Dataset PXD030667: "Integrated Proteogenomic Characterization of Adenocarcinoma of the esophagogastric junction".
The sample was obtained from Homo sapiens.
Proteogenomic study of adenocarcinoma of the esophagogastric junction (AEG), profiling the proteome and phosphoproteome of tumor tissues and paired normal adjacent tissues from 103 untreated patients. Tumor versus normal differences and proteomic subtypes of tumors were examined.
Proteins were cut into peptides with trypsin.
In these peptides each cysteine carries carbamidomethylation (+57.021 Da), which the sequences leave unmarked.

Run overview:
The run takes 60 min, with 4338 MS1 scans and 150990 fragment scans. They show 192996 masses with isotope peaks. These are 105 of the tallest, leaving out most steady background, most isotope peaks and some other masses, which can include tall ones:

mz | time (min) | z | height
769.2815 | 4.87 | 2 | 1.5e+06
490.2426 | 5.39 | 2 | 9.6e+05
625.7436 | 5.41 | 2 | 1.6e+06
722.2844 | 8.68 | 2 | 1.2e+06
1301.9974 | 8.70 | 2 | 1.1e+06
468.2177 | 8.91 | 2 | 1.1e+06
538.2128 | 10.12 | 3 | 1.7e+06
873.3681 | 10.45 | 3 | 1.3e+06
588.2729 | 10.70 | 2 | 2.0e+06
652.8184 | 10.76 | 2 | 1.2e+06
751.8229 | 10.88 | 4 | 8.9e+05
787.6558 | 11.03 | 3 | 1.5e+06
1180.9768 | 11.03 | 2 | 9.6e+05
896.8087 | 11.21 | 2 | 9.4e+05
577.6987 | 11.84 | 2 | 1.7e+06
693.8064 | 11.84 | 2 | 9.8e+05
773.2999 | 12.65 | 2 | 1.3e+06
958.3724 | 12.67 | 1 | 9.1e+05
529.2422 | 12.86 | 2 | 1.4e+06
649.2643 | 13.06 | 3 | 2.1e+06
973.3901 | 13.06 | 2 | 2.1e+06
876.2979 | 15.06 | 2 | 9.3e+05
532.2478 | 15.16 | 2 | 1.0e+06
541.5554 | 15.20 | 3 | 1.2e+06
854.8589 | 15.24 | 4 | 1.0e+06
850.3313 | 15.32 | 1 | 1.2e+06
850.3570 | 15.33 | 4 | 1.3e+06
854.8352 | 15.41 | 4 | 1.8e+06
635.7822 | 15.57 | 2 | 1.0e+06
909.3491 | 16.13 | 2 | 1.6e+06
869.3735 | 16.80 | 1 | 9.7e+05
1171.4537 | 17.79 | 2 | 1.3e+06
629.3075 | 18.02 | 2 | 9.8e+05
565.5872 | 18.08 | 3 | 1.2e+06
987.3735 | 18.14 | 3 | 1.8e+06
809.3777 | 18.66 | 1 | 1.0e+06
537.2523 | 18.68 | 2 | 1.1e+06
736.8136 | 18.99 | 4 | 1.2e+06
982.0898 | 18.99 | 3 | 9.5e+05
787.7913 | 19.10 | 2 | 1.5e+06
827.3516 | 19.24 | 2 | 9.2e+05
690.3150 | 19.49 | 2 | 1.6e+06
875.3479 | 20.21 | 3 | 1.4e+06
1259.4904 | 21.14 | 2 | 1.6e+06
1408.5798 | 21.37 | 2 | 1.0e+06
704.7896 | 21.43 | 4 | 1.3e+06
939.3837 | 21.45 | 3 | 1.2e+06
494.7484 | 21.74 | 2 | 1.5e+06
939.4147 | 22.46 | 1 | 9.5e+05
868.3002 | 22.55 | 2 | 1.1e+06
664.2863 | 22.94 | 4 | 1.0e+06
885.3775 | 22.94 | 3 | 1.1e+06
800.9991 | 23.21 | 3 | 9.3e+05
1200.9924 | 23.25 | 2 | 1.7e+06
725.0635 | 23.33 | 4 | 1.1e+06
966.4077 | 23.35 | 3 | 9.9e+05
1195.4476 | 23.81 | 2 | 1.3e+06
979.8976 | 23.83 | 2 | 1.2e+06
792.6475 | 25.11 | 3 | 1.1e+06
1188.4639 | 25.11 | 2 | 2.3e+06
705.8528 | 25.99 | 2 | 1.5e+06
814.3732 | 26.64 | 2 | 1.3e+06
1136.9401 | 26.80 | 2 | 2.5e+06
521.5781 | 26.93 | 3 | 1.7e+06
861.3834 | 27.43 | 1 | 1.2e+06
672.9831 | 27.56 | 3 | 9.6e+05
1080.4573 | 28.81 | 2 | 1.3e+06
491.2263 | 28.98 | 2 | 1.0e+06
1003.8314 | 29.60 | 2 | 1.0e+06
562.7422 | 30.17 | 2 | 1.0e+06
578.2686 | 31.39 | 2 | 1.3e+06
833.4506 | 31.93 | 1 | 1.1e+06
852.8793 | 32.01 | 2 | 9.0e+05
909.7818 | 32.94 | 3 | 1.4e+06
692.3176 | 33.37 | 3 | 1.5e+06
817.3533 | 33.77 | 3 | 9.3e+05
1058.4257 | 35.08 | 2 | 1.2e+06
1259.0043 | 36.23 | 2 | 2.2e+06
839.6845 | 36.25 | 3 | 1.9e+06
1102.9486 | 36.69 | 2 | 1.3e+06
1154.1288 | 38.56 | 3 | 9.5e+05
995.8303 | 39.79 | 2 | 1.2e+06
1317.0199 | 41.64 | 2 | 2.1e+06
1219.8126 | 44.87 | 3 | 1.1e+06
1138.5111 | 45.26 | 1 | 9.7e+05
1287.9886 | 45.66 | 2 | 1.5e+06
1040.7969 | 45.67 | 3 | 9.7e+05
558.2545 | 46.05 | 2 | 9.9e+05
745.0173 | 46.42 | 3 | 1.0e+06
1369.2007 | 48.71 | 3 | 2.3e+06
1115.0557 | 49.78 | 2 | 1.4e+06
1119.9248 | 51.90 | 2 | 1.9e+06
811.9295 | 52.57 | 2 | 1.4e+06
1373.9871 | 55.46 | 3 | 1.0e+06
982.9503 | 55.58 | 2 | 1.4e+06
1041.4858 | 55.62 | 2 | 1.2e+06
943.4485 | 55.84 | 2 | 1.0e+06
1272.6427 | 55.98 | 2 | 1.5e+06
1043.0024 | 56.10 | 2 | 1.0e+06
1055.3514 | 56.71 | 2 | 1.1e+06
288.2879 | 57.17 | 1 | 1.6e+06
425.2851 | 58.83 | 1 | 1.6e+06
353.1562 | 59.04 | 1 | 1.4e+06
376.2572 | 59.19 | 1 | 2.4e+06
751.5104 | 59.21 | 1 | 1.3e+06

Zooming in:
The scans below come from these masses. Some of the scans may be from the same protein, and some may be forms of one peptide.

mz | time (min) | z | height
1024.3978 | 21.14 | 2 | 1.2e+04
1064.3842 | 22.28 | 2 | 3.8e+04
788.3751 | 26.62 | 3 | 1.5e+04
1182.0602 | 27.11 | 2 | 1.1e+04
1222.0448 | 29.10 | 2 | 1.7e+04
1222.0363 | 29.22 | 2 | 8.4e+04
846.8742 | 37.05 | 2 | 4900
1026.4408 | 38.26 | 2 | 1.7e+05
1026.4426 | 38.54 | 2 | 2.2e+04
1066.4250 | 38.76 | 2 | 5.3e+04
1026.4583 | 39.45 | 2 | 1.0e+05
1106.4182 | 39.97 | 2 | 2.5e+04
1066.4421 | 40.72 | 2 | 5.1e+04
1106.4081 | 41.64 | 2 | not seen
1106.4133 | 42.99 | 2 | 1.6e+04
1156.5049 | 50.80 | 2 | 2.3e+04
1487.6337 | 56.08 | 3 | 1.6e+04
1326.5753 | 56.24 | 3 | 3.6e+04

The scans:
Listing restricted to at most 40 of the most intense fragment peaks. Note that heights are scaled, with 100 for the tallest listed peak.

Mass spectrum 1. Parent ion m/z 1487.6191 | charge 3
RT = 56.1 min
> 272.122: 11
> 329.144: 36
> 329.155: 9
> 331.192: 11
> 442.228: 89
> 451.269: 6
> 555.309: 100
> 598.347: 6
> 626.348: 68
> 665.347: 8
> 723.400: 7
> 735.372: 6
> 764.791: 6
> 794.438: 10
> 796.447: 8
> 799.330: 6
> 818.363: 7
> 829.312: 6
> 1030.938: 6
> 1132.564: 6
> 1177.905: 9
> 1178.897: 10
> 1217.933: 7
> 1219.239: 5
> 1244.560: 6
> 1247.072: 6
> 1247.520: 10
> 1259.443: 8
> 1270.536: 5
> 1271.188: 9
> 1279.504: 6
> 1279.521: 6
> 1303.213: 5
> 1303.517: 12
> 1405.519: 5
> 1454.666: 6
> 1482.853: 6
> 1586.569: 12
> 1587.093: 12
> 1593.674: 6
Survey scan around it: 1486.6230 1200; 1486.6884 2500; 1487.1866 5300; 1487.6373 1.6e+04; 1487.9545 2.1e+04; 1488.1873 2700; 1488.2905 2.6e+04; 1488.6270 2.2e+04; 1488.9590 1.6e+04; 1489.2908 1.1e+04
Ranked matches:
1) [+42.0106]-SAAGLLAPAPAQAGAPPAPEYYPEEDEELES[+79.9663]AEDDERS[+79.9663]CR [85%]
From: Sin3 histone deacetylase corepressor complex component SDS3 (SUDS3, Q9H7L9)
Peaks accounted for:
1177.905 → y18++
1586.569 → y25++
272.122 → b3
329.144 → b4
442.228 → b5
555.309 → b6
626.348 → b7
723.400 → b8
794.438 → b9
764.791 → y12-H3PO4++
829.312 → y13-H3PO4++

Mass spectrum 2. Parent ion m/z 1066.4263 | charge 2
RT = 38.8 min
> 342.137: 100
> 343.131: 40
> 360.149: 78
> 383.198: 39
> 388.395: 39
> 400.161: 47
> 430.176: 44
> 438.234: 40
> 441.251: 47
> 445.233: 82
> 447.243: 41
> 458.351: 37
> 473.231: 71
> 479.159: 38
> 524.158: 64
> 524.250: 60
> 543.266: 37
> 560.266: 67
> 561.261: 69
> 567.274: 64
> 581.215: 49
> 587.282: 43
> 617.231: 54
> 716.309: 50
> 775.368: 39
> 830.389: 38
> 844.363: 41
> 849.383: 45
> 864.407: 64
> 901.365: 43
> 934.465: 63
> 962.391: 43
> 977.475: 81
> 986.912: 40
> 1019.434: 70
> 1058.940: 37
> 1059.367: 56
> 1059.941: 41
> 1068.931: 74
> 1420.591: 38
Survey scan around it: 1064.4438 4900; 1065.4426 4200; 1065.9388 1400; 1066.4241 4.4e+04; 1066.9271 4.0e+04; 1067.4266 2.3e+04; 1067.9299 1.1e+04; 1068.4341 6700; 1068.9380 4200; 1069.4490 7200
Ranked matches:
1) TGSNISGAS[+79.9663]SDIS[+79.9663]LDEQYK [50%]
2) TGSNIS[+79.9663]GASSDIS[+79.9663]LDEQYK [30%]
3) TGSNISGASS[+79.9663]DIS[+79.9663]LDEQYK [10%]
From: Oxysterol-binding protein 1 (OSBP, P22059)
Peaks accounted for under the best match:
438.234 → y3
567.274 → y4
962.391 → y7
360.149 → b4
473.231 → b5
560.266 → b6
864.407 → y7-H3PO4
977.475 → y8-H3PO4
342.137 → b4-H2O
844.363 → b10-H3PO4

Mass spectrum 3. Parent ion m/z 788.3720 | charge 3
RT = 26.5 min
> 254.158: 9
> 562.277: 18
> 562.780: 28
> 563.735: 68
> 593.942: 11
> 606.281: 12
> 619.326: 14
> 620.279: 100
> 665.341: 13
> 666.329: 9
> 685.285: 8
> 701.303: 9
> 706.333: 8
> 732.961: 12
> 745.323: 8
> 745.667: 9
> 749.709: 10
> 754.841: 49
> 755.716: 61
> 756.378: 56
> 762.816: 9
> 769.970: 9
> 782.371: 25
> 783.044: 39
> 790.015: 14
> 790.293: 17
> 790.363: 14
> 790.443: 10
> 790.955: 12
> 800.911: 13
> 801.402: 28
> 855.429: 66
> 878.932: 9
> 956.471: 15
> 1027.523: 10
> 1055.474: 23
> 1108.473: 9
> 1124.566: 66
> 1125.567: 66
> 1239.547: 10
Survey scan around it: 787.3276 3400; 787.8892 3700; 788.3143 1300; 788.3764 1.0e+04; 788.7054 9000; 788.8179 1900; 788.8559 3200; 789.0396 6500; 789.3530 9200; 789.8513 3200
Ranked matches:
1) RPASPSS[+79.9663]PEHLPATPAESPAQR [55%]
2) RPASPS[+79.9663]SPEHLPATPAESPAQR [15%]
3) RPAS[+79.9663]PSSPEHLPATPAESPAQR [15%]
From: Sin3 histone deacetylase corepressor complex component SDS3 (SUDS3, Q9H7L9)
Peaks accounted for under the best match:
855.429 → y8
956.471 → y9
1027.523 → y10
1124.566 → y11
562.780 → y11++
619.326 → y12++
800.911 → y15++
1055.474 → y20++
254.158 → b2
563.735 → b10++
1239.547 → b11
620.279 → b11++
754.841 → b14++
878.932 → y17-H3PO4++
665.341 → b7-H3PO4
1108.473 → b10-H2O
755.716 → precursor-H3PO4+++
782.371 → precursor-H2O+++
1125.567 → y11 isotope

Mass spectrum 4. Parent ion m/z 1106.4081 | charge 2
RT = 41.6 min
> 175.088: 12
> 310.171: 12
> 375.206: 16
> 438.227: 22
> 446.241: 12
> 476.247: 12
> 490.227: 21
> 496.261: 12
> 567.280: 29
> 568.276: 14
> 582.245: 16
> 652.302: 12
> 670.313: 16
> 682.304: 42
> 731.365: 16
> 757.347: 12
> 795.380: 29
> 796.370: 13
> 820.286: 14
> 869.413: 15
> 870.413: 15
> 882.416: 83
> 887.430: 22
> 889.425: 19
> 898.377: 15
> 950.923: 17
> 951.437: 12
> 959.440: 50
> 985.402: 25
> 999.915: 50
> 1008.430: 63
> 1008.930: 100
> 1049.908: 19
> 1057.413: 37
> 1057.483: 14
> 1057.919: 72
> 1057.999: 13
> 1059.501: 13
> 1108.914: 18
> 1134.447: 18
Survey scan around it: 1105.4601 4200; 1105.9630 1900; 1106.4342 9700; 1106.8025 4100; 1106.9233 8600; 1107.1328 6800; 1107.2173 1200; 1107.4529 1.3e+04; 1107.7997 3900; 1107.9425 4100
Ranked matches:
1) TGSNIS[+79.9663]GAS[+79.9663]S[+79.9663]DISLDEQYK [35%]
2) TGS[+79.9663]NISGAS[+79.9663]S[+79.9663]DISLDEQYK [10%]
3) T[+79.9663]GSNISGAS[+79.9663]S[+79.9663]DISLDEQYK [5%]
4) TGS[+79.9663]NIS[+79.9663]GASS[+79.9663]DISLDEQYK [5%]
From: Oxysterol-binding protein 1 (OSBP, P22059), if the peptide is right
Peaks accounted for under the best match:
310.171 → y2
438.227 → y3
567.280 → y4
682.304 → y5
795.380 → y6
882.416 → y7
670.313 → b8-H3PO4
1057.413 → precursor-H3PO4++
1057.919 → precursor-H3PO4++ isotope

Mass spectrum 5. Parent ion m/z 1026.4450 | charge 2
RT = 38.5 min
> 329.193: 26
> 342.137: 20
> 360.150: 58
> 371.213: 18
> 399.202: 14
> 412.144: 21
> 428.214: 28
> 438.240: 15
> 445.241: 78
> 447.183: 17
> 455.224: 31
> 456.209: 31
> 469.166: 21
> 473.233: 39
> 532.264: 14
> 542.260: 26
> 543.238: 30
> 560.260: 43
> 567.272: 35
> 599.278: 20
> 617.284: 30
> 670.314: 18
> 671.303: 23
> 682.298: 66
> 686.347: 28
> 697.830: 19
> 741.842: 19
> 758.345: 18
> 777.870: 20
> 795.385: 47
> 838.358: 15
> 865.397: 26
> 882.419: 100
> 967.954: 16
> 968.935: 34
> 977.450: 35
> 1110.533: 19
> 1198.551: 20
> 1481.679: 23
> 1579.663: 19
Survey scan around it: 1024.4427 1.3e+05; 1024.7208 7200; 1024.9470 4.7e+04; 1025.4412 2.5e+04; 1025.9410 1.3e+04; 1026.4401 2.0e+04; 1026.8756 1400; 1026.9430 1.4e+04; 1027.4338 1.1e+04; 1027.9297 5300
Ranked matches:
1) TGSNISGASS[+79.9663]DISLDEQYK [80%]
2) TGSNISGAS[+79.9663]SDISLDEQYK [15%]
From: Oxysterol-binding protein 1 (OSBP, P22059)
Peaks accounted for under the best match:
438.240 → y3
567.272 → y4
682.298 → y5
795.385 → y6
882.419 → y7
1110.533 → y9
1579.663 → y14
360.150 → b4
473.233 → b5
560.260 → b6
617.284 → b7
865.397 → y7-NH3
697.830 → y13-H3PO4++
1481.679 → y14-H3PO4
838.358 → y15-NH3++
342.137 → b4-H2O
455.224 → b5-H2O
456.209 → b5-NH3
542.260 → b6-H2O
543.238 → b6-NH3
599.278 → b7-H2O
670.314 → b8-H2O
671.303 → b8-NH3
758.345 → b9-NH3
445.241 → a5
977.450 → precursor-H3PO4++

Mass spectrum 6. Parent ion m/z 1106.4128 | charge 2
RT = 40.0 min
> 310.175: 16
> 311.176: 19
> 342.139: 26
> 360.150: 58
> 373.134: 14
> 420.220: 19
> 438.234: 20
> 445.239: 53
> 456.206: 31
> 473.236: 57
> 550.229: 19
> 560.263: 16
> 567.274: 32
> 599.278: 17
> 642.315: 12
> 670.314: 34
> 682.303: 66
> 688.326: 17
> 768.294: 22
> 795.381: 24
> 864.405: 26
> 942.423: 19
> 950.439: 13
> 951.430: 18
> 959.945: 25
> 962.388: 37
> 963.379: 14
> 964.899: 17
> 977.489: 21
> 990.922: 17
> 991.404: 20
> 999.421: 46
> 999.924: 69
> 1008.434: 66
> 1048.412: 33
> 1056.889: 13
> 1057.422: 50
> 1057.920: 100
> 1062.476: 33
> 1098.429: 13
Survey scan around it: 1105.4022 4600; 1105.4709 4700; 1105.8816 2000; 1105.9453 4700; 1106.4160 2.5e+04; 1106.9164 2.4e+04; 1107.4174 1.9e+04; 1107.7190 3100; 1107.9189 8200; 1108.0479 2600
Ranked matches:
1) TGSNISGAS[+79.9663]S[+79.9663]DIS[+79.9663]LDEQYK [50%]
2) TGSNIS[+79.9663]GASS[+79.9663]DIS[+79.9663]LDEQYK [25%]
3) TGSNIS[+79.9663]GAS[+79.9663]SDIS[+79.9663]LDEQYK [20%]
From: Oxysterol-binding protein 1 (OSBP, P22059)
Peaks accounted for under the best match:
310.175 → y2
438.234 → y3
567.274 → y4
682.303 → y5
795.381 → y6
962.388 → y7
360.150 → b4
473.236 → b5
560.263 → b6
688.326 → b8
420.220 → y3-H2O
864.405 → y7-H3PO4
977.489 → y8-H3PO4
342.139 → b4-H2O
456.206 → b5-NH3
599.278 → b7-H2O
670.314 → b8-H2O
445.239 → a5
1057.422 → precursor-H3PO4++
373.134 → internal DEQ
1057.920 → precursor-H3PO4++ isotope

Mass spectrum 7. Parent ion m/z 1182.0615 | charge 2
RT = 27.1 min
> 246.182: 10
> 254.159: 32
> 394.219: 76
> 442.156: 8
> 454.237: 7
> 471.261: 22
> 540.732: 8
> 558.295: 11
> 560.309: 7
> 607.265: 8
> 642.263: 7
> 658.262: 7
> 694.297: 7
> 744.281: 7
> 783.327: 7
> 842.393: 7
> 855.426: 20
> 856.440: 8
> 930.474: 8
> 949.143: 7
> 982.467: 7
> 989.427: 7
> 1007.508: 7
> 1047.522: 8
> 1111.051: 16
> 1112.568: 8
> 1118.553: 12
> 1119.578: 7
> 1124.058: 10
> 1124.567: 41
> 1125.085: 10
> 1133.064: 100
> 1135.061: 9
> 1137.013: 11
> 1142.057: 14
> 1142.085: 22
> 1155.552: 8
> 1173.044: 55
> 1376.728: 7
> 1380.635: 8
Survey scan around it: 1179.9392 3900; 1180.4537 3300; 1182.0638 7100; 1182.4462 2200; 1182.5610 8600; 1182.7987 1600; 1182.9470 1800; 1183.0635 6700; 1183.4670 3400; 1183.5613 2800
Ranked matches:
1) RPAS[+79.9663]PSSPEHLPATPAESPAQR [85%]
From: Sin3 histone deacetylase corepressor complex component SDS3 (SUDS3, Q9H7L9)
Peaks accounted for:
471.261 → y4
558.295 → y5
855.426 → y8
1124.567 → y11
254.159 → b2
454.237 → y4-NH3
394.219 → b4-H3PO4
658.262 → b6-H2O
1133.064 → precursor-H3PO4++
1173.044 → precursor-H2O++

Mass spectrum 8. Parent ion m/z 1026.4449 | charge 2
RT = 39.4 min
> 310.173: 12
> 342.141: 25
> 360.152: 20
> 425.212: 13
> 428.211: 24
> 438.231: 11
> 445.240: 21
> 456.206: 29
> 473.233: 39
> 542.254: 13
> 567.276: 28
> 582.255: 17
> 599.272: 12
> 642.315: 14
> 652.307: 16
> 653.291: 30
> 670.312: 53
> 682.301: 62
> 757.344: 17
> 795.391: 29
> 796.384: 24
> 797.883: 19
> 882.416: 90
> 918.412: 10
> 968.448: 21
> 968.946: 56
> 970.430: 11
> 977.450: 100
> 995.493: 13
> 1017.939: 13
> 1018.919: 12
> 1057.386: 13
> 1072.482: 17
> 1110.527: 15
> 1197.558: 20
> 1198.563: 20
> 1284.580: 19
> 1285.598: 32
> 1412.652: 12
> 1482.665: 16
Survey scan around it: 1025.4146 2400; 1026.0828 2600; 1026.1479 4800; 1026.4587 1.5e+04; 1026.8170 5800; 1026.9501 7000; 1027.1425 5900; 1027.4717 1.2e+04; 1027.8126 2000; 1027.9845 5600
Ranked matches:
1) TGSNIS[+79.9663]GASSDISLDEQYK [99%]
From: Oxysterol-binding protein 1 (OSBP, P22059)
Peaks accounted for:
310.173 → y2
438.231 → y3
567.276 → y4
682.301 → y5
795.391 → y6
882.416 → y7
995.493 → y8
1110.527 → y9
1197.558 → y10
1284.580 → y11
1412.652 → y13
360.152 → b4
473.233 → b5
1057.386 → b11
797.883 → y15-H3PO4++
342.141 → b4-H2O
456.206 → b5-NH3
542.254 → b6-H3PO4
599.272 → b7-H3PO4
670.312 → b8-H3PO4
757.344 → b9-H3PO4
1072.482 → b12-H3PO4
445.240 → a5
977.450 → precursor-H3PO4++
1017.939 → precursor-NH3++
1198.563 → y10 isotope

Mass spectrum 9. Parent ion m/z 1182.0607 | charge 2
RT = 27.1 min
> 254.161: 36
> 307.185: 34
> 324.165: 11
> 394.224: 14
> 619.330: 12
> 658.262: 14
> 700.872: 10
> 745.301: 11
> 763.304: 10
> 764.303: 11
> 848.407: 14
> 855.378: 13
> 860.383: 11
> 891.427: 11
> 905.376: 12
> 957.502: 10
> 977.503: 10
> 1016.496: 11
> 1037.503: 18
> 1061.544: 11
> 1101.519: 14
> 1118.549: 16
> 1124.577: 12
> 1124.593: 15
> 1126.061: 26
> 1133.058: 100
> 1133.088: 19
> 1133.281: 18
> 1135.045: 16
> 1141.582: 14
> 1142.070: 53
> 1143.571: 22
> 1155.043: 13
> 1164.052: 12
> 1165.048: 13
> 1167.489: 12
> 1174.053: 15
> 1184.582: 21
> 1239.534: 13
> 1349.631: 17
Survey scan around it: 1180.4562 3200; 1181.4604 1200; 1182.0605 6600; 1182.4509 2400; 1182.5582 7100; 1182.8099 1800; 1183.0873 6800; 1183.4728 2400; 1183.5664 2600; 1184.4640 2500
Ranked matches:
1) RPAS[+79.9663]PSSPEHLPATPAESPAQR [80%]
From: Sin3 histone deacetylase corepressor complex component SDS3 (SUDS3, Q9H7L9), if the peptide is right
Peaks accounted for:
1124.577 → y11
619.330 → y12++
254.161 → b2
763.304 → b7
860.383 → b8
1239.534 → b11
307.185 → b3-H2O
394.224 → b4-H3PO4
658.262 → b6-H2O
745.301 → b7-H2O
891.427 → b9-H3PO4
1141.582 → b11-H3PO4
1133.058 → precursor-H3PO4++

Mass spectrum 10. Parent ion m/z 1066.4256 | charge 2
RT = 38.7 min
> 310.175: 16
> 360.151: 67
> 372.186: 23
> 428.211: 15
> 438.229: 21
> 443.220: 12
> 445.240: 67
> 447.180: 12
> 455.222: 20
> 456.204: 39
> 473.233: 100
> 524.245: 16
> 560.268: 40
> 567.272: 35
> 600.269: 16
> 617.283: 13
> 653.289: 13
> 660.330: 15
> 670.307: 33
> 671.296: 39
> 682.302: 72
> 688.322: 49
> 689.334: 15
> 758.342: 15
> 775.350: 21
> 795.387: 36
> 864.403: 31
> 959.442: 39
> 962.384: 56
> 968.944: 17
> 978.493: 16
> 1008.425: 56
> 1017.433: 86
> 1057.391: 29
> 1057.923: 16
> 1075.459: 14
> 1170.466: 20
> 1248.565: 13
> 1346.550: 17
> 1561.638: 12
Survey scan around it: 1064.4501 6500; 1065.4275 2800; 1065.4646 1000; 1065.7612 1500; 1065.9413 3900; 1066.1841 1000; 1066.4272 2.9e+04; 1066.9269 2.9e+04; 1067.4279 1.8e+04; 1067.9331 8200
Compared with scan 8, this peptide measures about 79.96 Da heavier. The peaks in common include scan 8's b4, b5, b11, y2, y3, y4, y5 and y6. Shifted by that mass: that scan's y7 to 962.384, y8 to 1075.459.
Ranked matches:
1) TGSNISGASS[+79.9663]DIS[+79.9663]LDEQYK [80%]
2) TGSNISGAS[+79.9663]SDIS[+79.9663]LDEQYK [20%]
From: Oxysterol-binding protein 1 (OSBP, P22059)
Peaks accounted for under the best match:
310.175 → y2
438.229 → y3
567.272 → y4
682.302 → y5
795.387 → y6
962.384 → y7
1075.459 → y8
360.151 → b4
473.233 → b5
560.268 → b6
617.283 → b7
688.322 → b8
775.350 → b9
1057.391 → b11
1170.466 → b12
864.403 → y7-H3PO4
1346.550 → y11-H3PO4
1561.638 → y14-H3PO4
455.222 → b5-H2O
456.204 → b5-NH3
600.269 → b7-NH3
670.307 → b8-H2O
671.296 → b8-NH3
758.342 → b9-NH3
445.240 → a5
660.330 → a8
1017.433 → precursor-H3PO4++
1057.923 → precursor-NH3++
372.186 → internal GSNI

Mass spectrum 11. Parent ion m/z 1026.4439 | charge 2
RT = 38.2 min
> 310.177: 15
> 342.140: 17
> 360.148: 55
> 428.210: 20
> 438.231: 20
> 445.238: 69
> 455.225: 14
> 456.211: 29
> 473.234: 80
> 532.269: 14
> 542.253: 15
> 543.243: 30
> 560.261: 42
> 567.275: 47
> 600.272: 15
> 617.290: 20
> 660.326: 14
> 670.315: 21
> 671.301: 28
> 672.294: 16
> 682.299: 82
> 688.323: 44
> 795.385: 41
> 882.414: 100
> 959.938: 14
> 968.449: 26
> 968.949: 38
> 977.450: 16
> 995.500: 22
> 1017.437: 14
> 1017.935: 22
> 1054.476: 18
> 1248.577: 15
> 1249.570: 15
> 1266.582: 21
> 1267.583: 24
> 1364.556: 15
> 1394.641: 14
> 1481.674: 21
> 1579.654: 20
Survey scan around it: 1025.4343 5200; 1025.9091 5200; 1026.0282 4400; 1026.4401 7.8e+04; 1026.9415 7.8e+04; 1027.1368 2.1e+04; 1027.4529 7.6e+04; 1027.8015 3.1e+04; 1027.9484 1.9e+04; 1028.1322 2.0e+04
Same precursor as scan 8. A modification may sit on another residue here, which would move the fragments between the two sites. Recurring here: that scan's b5, y2, y3, y4, y5, y6, y7 and y8.
Ranked matches:
1) TGSNISGASS[+79.9663]DISLDEQYK [80%]
2) TGSNISGAS[+79.9663]SDISLDEQYK [20%]
From: Oxysterol-binding protein 1 (OSBP, P22059)
Peaks accounted for under the best match:
310.177 → y2
438.231 → y3
567.275 → y4
682.299 → y5
795.385 → y6
882.414 → y7
995.500 → y8
1364.556 → y11
1579.654 → y14
360.148 → b4
473.234 → b5
560.261 → b6
617.290 → b7
688.323 → b8
1266.582 → y11-H3PO4
1394.641 → y13-H3PO4
1481.674 → y14-H3PO4
342.140 → b4-H2O
455.225 → b5-H2O
456.211 → b5-NH3
542.253 → b6-H2O
543.243 → b6-NH3
670.315 → b8-H2O
671.301 → b8-NH3
445.238 → a5
532.269 → a6
660.326 → a8
977.450 → precursor-H3PO4++
1017.437 → precursor-H2O++
1017.935 → precursor-NH3++
1267.583 → y11-H3PO4 isotope

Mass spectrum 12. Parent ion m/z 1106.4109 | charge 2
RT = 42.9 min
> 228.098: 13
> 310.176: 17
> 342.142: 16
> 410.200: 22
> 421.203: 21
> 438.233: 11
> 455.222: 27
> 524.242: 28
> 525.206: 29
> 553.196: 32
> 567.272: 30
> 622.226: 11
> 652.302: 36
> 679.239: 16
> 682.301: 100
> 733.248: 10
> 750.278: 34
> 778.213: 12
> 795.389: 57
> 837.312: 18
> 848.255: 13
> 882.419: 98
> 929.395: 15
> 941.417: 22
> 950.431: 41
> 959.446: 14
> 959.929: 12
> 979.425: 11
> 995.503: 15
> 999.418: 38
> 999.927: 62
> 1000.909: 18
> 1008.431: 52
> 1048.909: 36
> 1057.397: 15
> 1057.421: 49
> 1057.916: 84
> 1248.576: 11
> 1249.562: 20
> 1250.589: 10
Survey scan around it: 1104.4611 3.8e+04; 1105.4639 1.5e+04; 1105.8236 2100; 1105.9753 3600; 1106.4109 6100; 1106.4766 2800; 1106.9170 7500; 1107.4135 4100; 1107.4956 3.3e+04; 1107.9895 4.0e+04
Ranked matches:
1) TGS[+79.9663]NIS[+79.9663]GASS[+79.9663]DISLDEQYK [45%]
2) T[+79.9663]GSNIS[+79.9663]GASS[+79.9663]DISLDEQYK [25%]
3) TGS[+79.9663]NIS[+79.9663]GAS[+79.9663]SDISLDEQYK [15%]
4) T[+79.9663]GSNIS[+79.9663]GAS[+79.9663]SDISLDEQYK [10%]
From: Oxysterol-binding protein 1 (OSBP, P22059)
Peaks accounted for under the best match:
310.176 → y2
438.233 → y3
567.272 → y4
682.301 → y5
795.389 → y6
882.419 → y7
995.503 → y8
553.196 → b5
848.255 → b8
421.203 → y3-NH3
228.098 → b3-H3PO4
342.142 → b4-H3PO4
455.222 → b5-H3PO4
622.226 → b6-H3PO4
679.239 → b7-H3PO4
750.278 → b8-H3PO4
837.312 → b9-H3PO4
525.206 → a5
1057.421 → precursor-H3PO4++
1057.916 → precursor-H3PO4++ isotope

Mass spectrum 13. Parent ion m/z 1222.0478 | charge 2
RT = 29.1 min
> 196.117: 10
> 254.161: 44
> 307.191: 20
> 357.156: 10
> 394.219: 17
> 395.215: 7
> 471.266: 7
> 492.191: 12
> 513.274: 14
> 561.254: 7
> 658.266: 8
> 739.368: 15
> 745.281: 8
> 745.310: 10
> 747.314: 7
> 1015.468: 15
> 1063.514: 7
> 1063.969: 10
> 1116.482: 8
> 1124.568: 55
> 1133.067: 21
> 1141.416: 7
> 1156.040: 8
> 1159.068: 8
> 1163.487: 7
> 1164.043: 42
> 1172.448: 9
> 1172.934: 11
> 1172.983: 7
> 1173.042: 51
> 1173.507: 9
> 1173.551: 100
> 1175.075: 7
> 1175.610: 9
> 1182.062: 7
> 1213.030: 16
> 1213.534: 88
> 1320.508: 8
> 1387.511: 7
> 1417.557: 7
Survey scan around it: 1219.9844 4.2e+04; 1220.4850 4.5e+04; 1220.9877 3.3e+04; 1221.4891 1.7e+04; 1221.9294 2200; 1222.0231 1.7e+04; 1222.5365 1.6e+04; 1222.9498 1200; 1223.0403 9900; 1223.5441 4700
Ranked matches:
1) RPAS[+79.9663]PS[+79.9663]SPEHLPATPAESPAQR [45%]
2) RPAS[+79.9663]PSS[+79.9663]PEHLPATPAESPAQR [45%]
From: Sin3 histone deacetylase corepressor complex component SDS3 (SUDS3, Q9H7L9)
Peaks accounted for under the best match:
471.266 → y4
1124.568 → y11
254.161 → b2
492.191 → b4
307.191 → b3-H2O
394.219 → b4-H3PO4
658.266 → b6-H3PO4
745.310 → b7-H3PO4
1173.042 → precursor-H3PO4++
1213.030 → precursor-H2O++
1213.534 → precursor-NH3++
1173.551 → precursor-H3PO4++ isotope

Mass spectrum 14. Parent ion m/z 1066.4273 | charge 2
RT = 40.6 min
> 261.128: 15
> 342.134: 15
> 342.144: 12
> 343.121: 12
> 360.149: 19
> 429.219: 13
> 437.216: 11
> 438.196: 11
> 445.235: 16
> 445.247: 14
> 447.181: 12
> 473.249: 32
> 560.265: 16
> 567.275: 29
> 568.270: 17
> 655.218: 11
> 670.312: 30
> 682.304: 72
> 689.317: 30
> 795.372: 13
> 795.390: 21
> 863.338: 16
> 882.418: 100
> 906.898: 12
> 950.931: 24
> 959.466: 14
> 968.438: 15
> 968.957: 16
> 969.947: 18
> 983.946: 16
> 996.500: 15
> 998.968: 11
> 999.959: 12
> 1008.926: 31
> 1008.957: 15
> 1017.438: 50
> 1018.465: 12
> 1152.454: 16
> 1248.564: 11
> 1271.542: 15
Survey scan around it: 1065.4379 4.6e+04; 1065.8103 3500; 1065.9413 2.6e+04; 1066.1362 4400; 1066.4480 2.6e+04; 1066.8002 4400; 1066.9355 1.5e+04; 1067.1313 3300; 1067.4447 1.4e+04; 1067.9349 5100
Compared with scan 8, the neutral mass is about 79.96 Da heavier. Recurring here: scan 8's b4, y4, y5, y6 and y7.
Ranked matches:
1) TGSNISGAS[+79.9663]S[+79.9663]DISLDEQYK [50%]
2) TGSNIS[+79.9663]GASS[+79.9663]DISLDEQYK [20%]
3) TGSNIS[+79.9663]GAS[+79.9663]SDISLDEQYK [15%]
From: Oxysterol-binding protein 1 (OSBP, P22059)
Peaks accounted for under the best match:
567.275 → y4
682.304 → y5
795.390 → y6
882.418 → y7
360.149 → b4
560.265 → b6
342.144 → b4-H2O
343.121 → b4-NH3
670.312 → b8-H2O
1152.454 → b12-H3PO4
1017.438 → precursor-H3PO4++

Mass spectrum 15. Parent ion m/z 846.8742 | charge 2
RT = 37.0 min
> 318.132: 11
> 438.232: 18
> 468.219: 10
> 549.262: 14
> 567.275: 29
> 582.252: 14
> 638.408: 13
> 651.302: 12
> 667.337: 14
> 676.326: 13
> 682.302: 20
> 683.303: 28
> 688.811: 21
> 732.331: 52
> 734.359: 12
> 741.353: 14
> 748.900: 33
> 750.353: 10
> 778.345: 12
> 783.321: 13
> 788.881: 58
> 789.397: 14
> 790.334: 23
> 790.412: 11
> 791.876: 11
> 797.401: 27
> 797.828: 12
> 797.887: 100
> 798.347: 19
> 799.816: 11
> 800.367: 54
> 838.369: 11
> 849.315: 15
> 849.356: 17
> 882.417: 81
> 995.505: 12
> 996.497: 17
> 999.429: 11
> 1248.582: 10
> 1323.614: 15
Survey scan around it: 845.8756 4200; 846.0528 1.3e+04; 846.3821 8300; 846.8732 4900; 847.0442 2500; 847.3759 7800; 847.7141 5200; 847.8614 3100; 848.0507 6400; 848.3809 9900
Relative to scan 8, the neutral mass is about 359.14 Da lighter. Shared peaks include that scan's y3, y4, y5, y7 and y8.
Ranked matches:
1) ISGAS[+79.9663]SDISLDEQYK [60%]
2) ISGASS[+79.9663]DISLDEQYK [30%]
3) IS[+79.9663]GASSDISLDEQYK [5%]
From: Oxysterol-binding protein 1 (OSBP, P22059)
Peaks accounted for under the best match:
438.232 → y3
567.275 → y4
682.302 → y5
882.417 → y7
995.505 → y8
790.334 → y14++
549.262 → y4-H2O
800.367 → b9-H3PO4
797.887 → precursor-H3PO4++

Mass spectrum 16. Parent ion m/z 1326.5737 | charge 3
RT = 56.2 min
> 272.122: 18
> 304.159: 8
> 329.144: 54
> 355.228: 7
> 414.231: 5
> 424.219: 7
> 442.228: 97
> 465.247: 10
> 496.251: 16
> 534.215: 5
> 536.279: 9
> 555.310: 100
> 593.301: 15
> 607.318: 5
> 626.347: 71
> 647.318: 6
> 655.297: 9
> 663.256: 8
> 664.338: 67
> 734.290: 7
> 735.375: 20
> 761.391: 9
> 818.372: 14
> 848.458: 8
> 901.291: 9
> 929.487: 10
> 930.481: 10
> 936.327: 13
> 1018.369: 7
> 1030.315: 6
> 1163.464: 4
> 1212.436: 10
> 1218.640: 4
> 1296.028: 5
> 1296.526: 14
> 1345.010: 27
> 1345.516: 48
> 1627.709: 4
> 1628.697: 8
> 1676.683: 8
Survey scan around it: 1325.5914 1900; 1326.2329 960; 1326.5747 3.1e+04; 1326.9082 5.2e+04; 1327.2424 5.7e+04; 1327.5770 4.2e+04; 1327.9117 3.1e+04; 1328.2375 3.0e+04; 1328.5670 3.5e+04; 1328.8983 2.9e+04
Relative to scan 1, this peptide measures about 483.14 Da lighter. The peaks in common include that scan's b3, b4, b5, b6 and b7. Moved by the same mass, divided by the ion's charge: that scan's y18++ to 936.327 (y15++ here), y25++ to 1345.010 (y22++ here).
Ranked matches:
1) [+42.0106]-SAAGLLAPAPAQAGAPPAPEYYPEEDEELES[+79.9663]AEDDER [90%]
From: Sin3 histone deacetylase corepressor complex component SDS3 (SUDS3, Q9H7L9)
Peaks accounted for:
304.159 → y2
534.215 → y4
663.256 → y5
734.290 → y6
901.291 → y7
936.327 → y15++
1212.436 → y19++
1345.010 → y22++
1676.683 → y30++
272.122 → b3
329.144 → b4
442.228 → b5
555.310 → b6
626.347 → b7
1218.640 → b14
1163.464 → y19-H3PO4++
1296.028 → y22-H3PO4++
1627.709 → y30-H3PO4++
424.219 → b5-H2O
414.231 → a5
496.251 → internal PAQAGA
536.279 → internal PAPAQA
1345.516 → y22++ isotope

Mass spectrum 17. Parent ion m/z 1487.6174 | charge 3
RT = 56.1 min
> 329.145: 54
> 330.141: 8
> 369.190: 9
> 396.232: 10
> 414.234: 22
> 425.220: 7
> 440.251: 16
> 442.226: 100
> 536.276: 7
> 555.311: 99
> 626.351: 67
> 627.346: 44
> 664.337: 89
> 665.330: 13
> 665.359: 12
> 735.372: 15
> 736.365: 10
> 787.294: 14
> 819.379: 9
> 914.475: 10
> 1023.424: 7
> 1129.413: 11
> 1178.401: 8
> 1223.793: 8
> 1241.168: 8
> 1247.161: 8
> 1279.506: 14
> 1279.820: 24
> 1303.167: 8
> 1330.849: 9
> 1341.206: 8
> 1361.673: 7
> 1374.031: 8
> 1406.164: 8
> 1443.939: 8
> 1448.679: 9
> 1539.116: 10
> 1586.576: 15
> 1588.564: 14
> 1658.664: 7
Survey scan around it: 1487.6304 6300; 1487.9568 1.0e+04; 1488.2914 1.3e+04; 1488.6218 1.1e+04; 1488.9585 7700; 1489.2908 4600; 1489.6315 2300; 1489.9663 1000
Ranked matches:
1) [+42.0106]-SAAGLLAPAPAQAGAPPAPEY[+79.9663]YPEEDEELESAEDDERS[+79.9663]CR [20%]
2) [+42.0106]-SAAGLLAPAPAQAGAPPAPEYYPEEDEELES[+79.9663]AEDDERS[+79.9663]CR [15%]
3) [+42.0106]-SAAGLLAPAPAQAGAPPAPEYY[+79.9663]PEEDEELESAEDDERS[+79.9663]CR [10%]
4) [+42.0106]-SAAGLLAPAPAQAGAPPAPEY[+79.9663]YPEEDEELES[+79.9663]AEDDERSCR [5%]
From: Sin3 histone deacetylase corepressor complex component SDS3 (SUDS3, Q9H7L9), if the peptide is right
Peaks accounted for under the best match:
787.294 → y5
1586.576 → y25++
329.145 → b4
442.226 → b5
555.311 → b6
626.351 → b7
1129.413 → y18-NH3++
414.234 → a5

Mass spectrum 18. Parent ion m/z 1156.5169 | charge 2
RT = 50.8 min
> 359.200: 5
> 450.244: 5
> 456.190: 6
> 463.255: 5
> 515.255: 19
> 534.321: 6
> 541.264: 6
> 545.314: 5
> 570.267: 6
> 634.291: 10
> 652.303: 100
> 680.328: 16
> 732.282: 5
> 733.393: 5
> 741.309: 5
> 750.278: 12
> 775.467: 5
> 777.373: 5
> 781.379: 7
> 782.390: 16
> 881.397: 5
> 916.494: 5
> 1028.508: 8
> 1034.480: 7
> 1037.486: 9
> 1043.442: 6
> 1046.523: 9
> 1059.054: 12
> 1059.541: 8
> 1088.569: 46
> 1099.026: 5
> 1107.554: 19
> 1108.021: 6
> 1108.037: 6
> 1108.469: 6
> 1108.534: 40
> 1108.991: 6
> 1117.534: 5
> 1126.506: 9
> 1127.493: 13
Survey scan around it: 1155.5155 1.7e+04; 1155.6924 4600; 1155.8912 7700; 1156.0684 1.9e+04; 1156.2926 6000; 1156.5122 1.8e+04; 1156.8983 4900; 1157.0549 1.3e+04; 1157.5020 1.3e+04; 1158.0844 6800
Ranked matches:
1) HSSGSLT[+79.9663]PPVT[+79.9663]PPITPSSSFR [50%]
2) HSSGS[+79.9663]LTPPVT[+79.9663]PPITPSSSFR [15%]
3) HS[+79.9663]SGSLTPPVT[+79.9663]PPITPSSSFR [10%]
4) HSS[+79.9663]GSLTPPVT[+79.9663]PPITPSSSFR [10%]
From: Juxtaposed with another zinc finger protein 1 (JAZF1, Q86VZ6)
Peaks accounted for under the best match:
680.328 → y6
781.379 → y7
1088.569 → y10
456.190 → b5
750.278 → b7
1043.442 → b10
652.303 → b7-H3PO4
732.282 → b7-H2O
1126.506 → b11-H3PO4

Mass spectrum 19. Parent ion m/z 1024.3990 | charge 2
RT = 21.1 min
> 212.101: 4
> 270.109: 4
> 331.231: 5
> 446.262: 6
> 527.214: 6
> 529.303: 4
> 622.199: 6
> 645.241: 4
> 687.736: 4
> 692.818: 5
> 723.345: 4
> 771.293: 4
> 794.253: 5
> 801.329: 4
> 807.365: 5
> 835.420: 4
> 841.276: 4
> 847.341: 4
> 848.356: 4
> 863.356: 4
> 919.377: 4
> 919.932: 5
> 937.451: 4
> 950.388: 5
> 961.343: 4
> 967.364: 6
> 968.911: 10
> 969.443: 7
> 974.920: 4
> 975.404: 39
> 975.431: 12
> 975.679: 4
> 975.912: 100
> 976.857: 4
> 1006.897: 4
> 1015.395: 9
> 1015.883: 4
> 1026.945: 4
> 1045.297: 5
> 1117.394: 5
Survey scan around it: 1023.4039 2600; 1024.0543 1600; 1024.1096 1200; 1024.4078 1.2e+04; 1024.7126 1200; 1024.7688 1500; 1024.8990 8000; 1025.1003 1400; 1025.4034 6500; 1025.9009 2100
Ranked matches:
1) GRES[+79.9663]DEDTEDASETDLAK [45%]
2) GRESDEDTEDAS[+79.9663]ETDLAK [5%]
3) GRESDEDTEDASET[+79.9663]DLAK [5%]
From: Sin3 histone deacetylase corepressor complex component SDS3 (SUDS3, Q9H7L9), if the peptide is right
Peaks accounted for under the best match:
331.231 → y3
446.262 → y4
529.303 → y5-H2O
527.214 → b5-H3PO4
771.293 → b7-H3PO4
975.404 → precursor-H3PO4++
1015.395 → precursor-H2O++
1015.883 → precursor-NH3++

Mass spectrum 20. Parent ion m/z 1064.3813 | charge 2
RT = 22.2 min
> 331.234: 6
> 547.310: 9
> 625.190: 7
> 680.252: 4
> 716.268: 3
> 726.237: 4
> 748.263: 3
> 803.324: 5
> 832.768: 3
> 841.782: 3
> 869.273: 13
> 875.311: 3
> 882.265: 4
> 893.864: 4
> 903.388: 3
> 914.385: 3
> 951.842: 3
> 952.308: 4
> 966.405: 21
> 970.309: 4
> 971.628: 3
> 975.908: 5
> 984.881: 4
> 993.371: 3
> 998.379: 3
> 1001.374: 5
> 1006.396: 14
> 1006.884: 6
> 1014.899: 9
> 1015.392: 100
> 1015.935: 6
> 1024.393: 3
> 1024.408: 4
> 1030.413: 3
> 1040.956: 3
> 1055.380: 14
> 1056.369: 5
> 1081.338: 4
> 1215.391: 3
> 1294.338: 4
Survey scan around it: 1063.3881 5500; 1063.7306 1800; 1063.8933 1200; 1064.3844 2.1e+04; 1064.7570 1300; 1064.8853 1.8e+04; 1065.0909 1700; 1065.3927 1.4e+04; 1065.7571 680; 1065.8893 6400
Ranked matches:
1) GRES[+79.9663]DEDTEDAS[+79.9663]ETDLAK [80%]
2) GRES[+79.9663]DEDTEDASET[+79.9663]DLAK [5%]
From: Sin3 histone deacetylase corepressor complex component SDS3 (SUDS3, Q9H7L9)
Peaks accounted for under the best match:
331.234 → y3
547.310 → y5
914.385 → y8
625.190 → b5
869.273 → b7
970.309 → b8
952.308 → b8-H2O
1001.374 → b9-H3PO4
1081.338 → b9-H2O
832.768 → b14-H2O++
1015.392 → precursor-H3PO4++
1055.380 → precursor-H2O++

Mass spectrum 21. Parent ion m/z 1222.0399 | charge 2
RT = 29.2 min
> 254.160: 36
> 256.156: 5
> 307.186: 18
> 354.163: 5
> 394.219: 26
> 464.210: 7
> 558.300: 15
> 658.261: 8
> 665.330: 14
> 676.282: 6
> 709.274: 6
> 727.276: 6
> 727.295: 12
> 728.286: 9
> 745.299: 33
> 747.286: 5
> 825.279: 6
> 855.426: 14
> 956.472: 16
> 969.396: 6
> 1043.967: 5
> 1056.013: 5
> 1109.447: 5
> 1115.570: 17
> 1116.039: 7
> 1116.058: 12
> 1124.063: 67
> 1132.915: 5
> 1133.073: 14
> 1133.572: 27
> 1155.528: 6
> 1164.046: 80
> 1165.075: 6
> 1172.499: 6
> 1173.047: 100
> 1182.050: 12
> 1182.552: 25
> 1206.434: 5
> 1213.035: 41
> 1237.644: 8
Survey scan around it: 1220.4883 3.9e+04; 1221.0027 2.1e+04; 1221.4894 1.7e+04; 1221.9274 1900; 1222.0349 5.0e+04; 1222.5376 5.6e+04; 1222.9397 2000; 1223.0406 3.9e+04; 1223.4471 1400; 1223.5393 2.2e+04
Compared with scan 7, this peptide measures about 79.96 Da heavier. Shared peaks include that scan's b2, y5 and y8.
Ranked matches:
1) RPAS[+79.9663]PSS[+79.9663]PEHLPATPAESPAQR [75%]
2) RPAS[+79.9663]PS[+79.9663]SPEHLPATPAESPAQR [10%]
From: Sin3 histone deacetylase corepressor complex component SDS3 (SUDS3, Q9H7L9)
Peaks accounted for under the best match:
558.300 → y5
855.426 → y8
956.472 → y9
1237.644 → y12
254.160 → b2
676.282 → b6
1206.434 → b10
307.186 → b3-H2O
394.219 → b4-H3PO4
658.261 → b6-H2O
745.299 → b7-H3PO4
825.279 → b7-H2O
1173.047 → precursor-H3PO4++
1213.035 → precursor-H2O++

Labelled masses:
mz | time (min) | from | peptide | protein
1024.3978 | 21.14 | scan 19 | GRES[+79.9663]DEDTEDASETDLAK (only a guess) | SUDS3, if the peptide is right
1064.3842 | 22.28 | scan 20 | GRES[+79.9663]DEDTEDAS[+79.9663]ETDLAK (site uncertain) | SUDS3
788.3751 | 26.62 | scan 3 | RPASPSS[+79.9663]PEHLPATPAESPAQR (site uncertain) | SUDS3
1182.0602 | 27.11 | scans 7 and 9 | RPAS[+79.9663]PSSPEHLPATPAESPAQR | SUDS3
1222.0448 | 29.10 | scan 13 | RPAS[+79.9663]PS[+79.9663]SPEHLPATPAESPAQR (site uncertain) | SUDS3
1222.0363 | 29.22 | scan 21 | RPAS[+79.9663]PSS[+79.9663]PEHLPATPAESPAQR (site uncertain) | SUDS3
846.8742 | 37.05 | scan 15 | ISGAS[+79.9663]SDISLDEQYK (site uncertain) | OSBP
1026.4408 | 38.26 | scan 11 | TGSNISGASS[+79.9663]DISLDEQYK (site uncertain) | OSBP
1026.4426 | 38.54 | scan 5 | TGSNISGASS[+79.9663]DISLDEQYK (site uncertain) | OSBP
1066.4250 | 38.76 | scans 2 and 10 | TGSNISGASS[+79.9663]DIS[+79.9663]LDEQYK (site uncertain) | OSBP
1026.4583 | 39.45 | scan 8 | TGSNIS[+79.9663]GASSDISLDEQYK | OSBP
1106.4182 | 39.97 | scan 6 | TGSNISGAS[+79.9663]S[+79.9663]DIS[+79.9663]LDEQYK (site uncertain) | OSBP
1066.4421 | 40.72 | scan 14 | TGSNISGAS[+79.9663]S[+79.9663]DISLDEQYK (site uncertain) | OSBP
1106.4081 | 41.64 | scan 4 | TGSNIS[+79.9663]GAS[+79.9663]S[+79.9663]DISLDEQYK (only a guess) | OSBP, if the peptide is right
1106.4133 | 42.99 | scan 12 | TGS[+79.9663]NIS[+79.9663]GASS[+79.9663]DISLDEQYK (site uncertain) | OSBP
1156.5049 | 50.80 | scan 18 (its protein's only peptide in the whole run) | HSSGSLT[+79.9663]PPVT[+79.9663]PPITPSSSFR (site uncertain) | JAZF1 (rests on one peptide)
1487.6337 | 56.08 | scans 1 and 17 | [+42.0106]-SAAGLLAPAPAQAGAPPAPEYYPEEDEELES[+79.9663]AEDDERS[+79.9663]CR | SUDS3
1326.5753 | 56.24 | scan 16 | [+42.0106]-SAAGLLAPAPAQAGAPPAPEYYPEEDEELES[+79.9663]AEDDER | SUDS3

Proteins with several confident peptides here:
- Scans 1, 3, 7, 13, 16, 20 and 21: 4 peptides of Sin3 histone deacetylase corepressor complex component SDS3 (SUDS3, Q9H7L9). These scans cover residues 2-59 and 231-252 of its 328 residues. Scans 9, 17 and 19 may belong here too.
- Scans 2, 5, 6, 8, 10, 11, 12, 14 and 15: 2 peptides of Oxysterol-binding protein 1 (OSBP, P22059). These scans cover residues 377-395 of its 807 residues. Scan 4 may belong here too.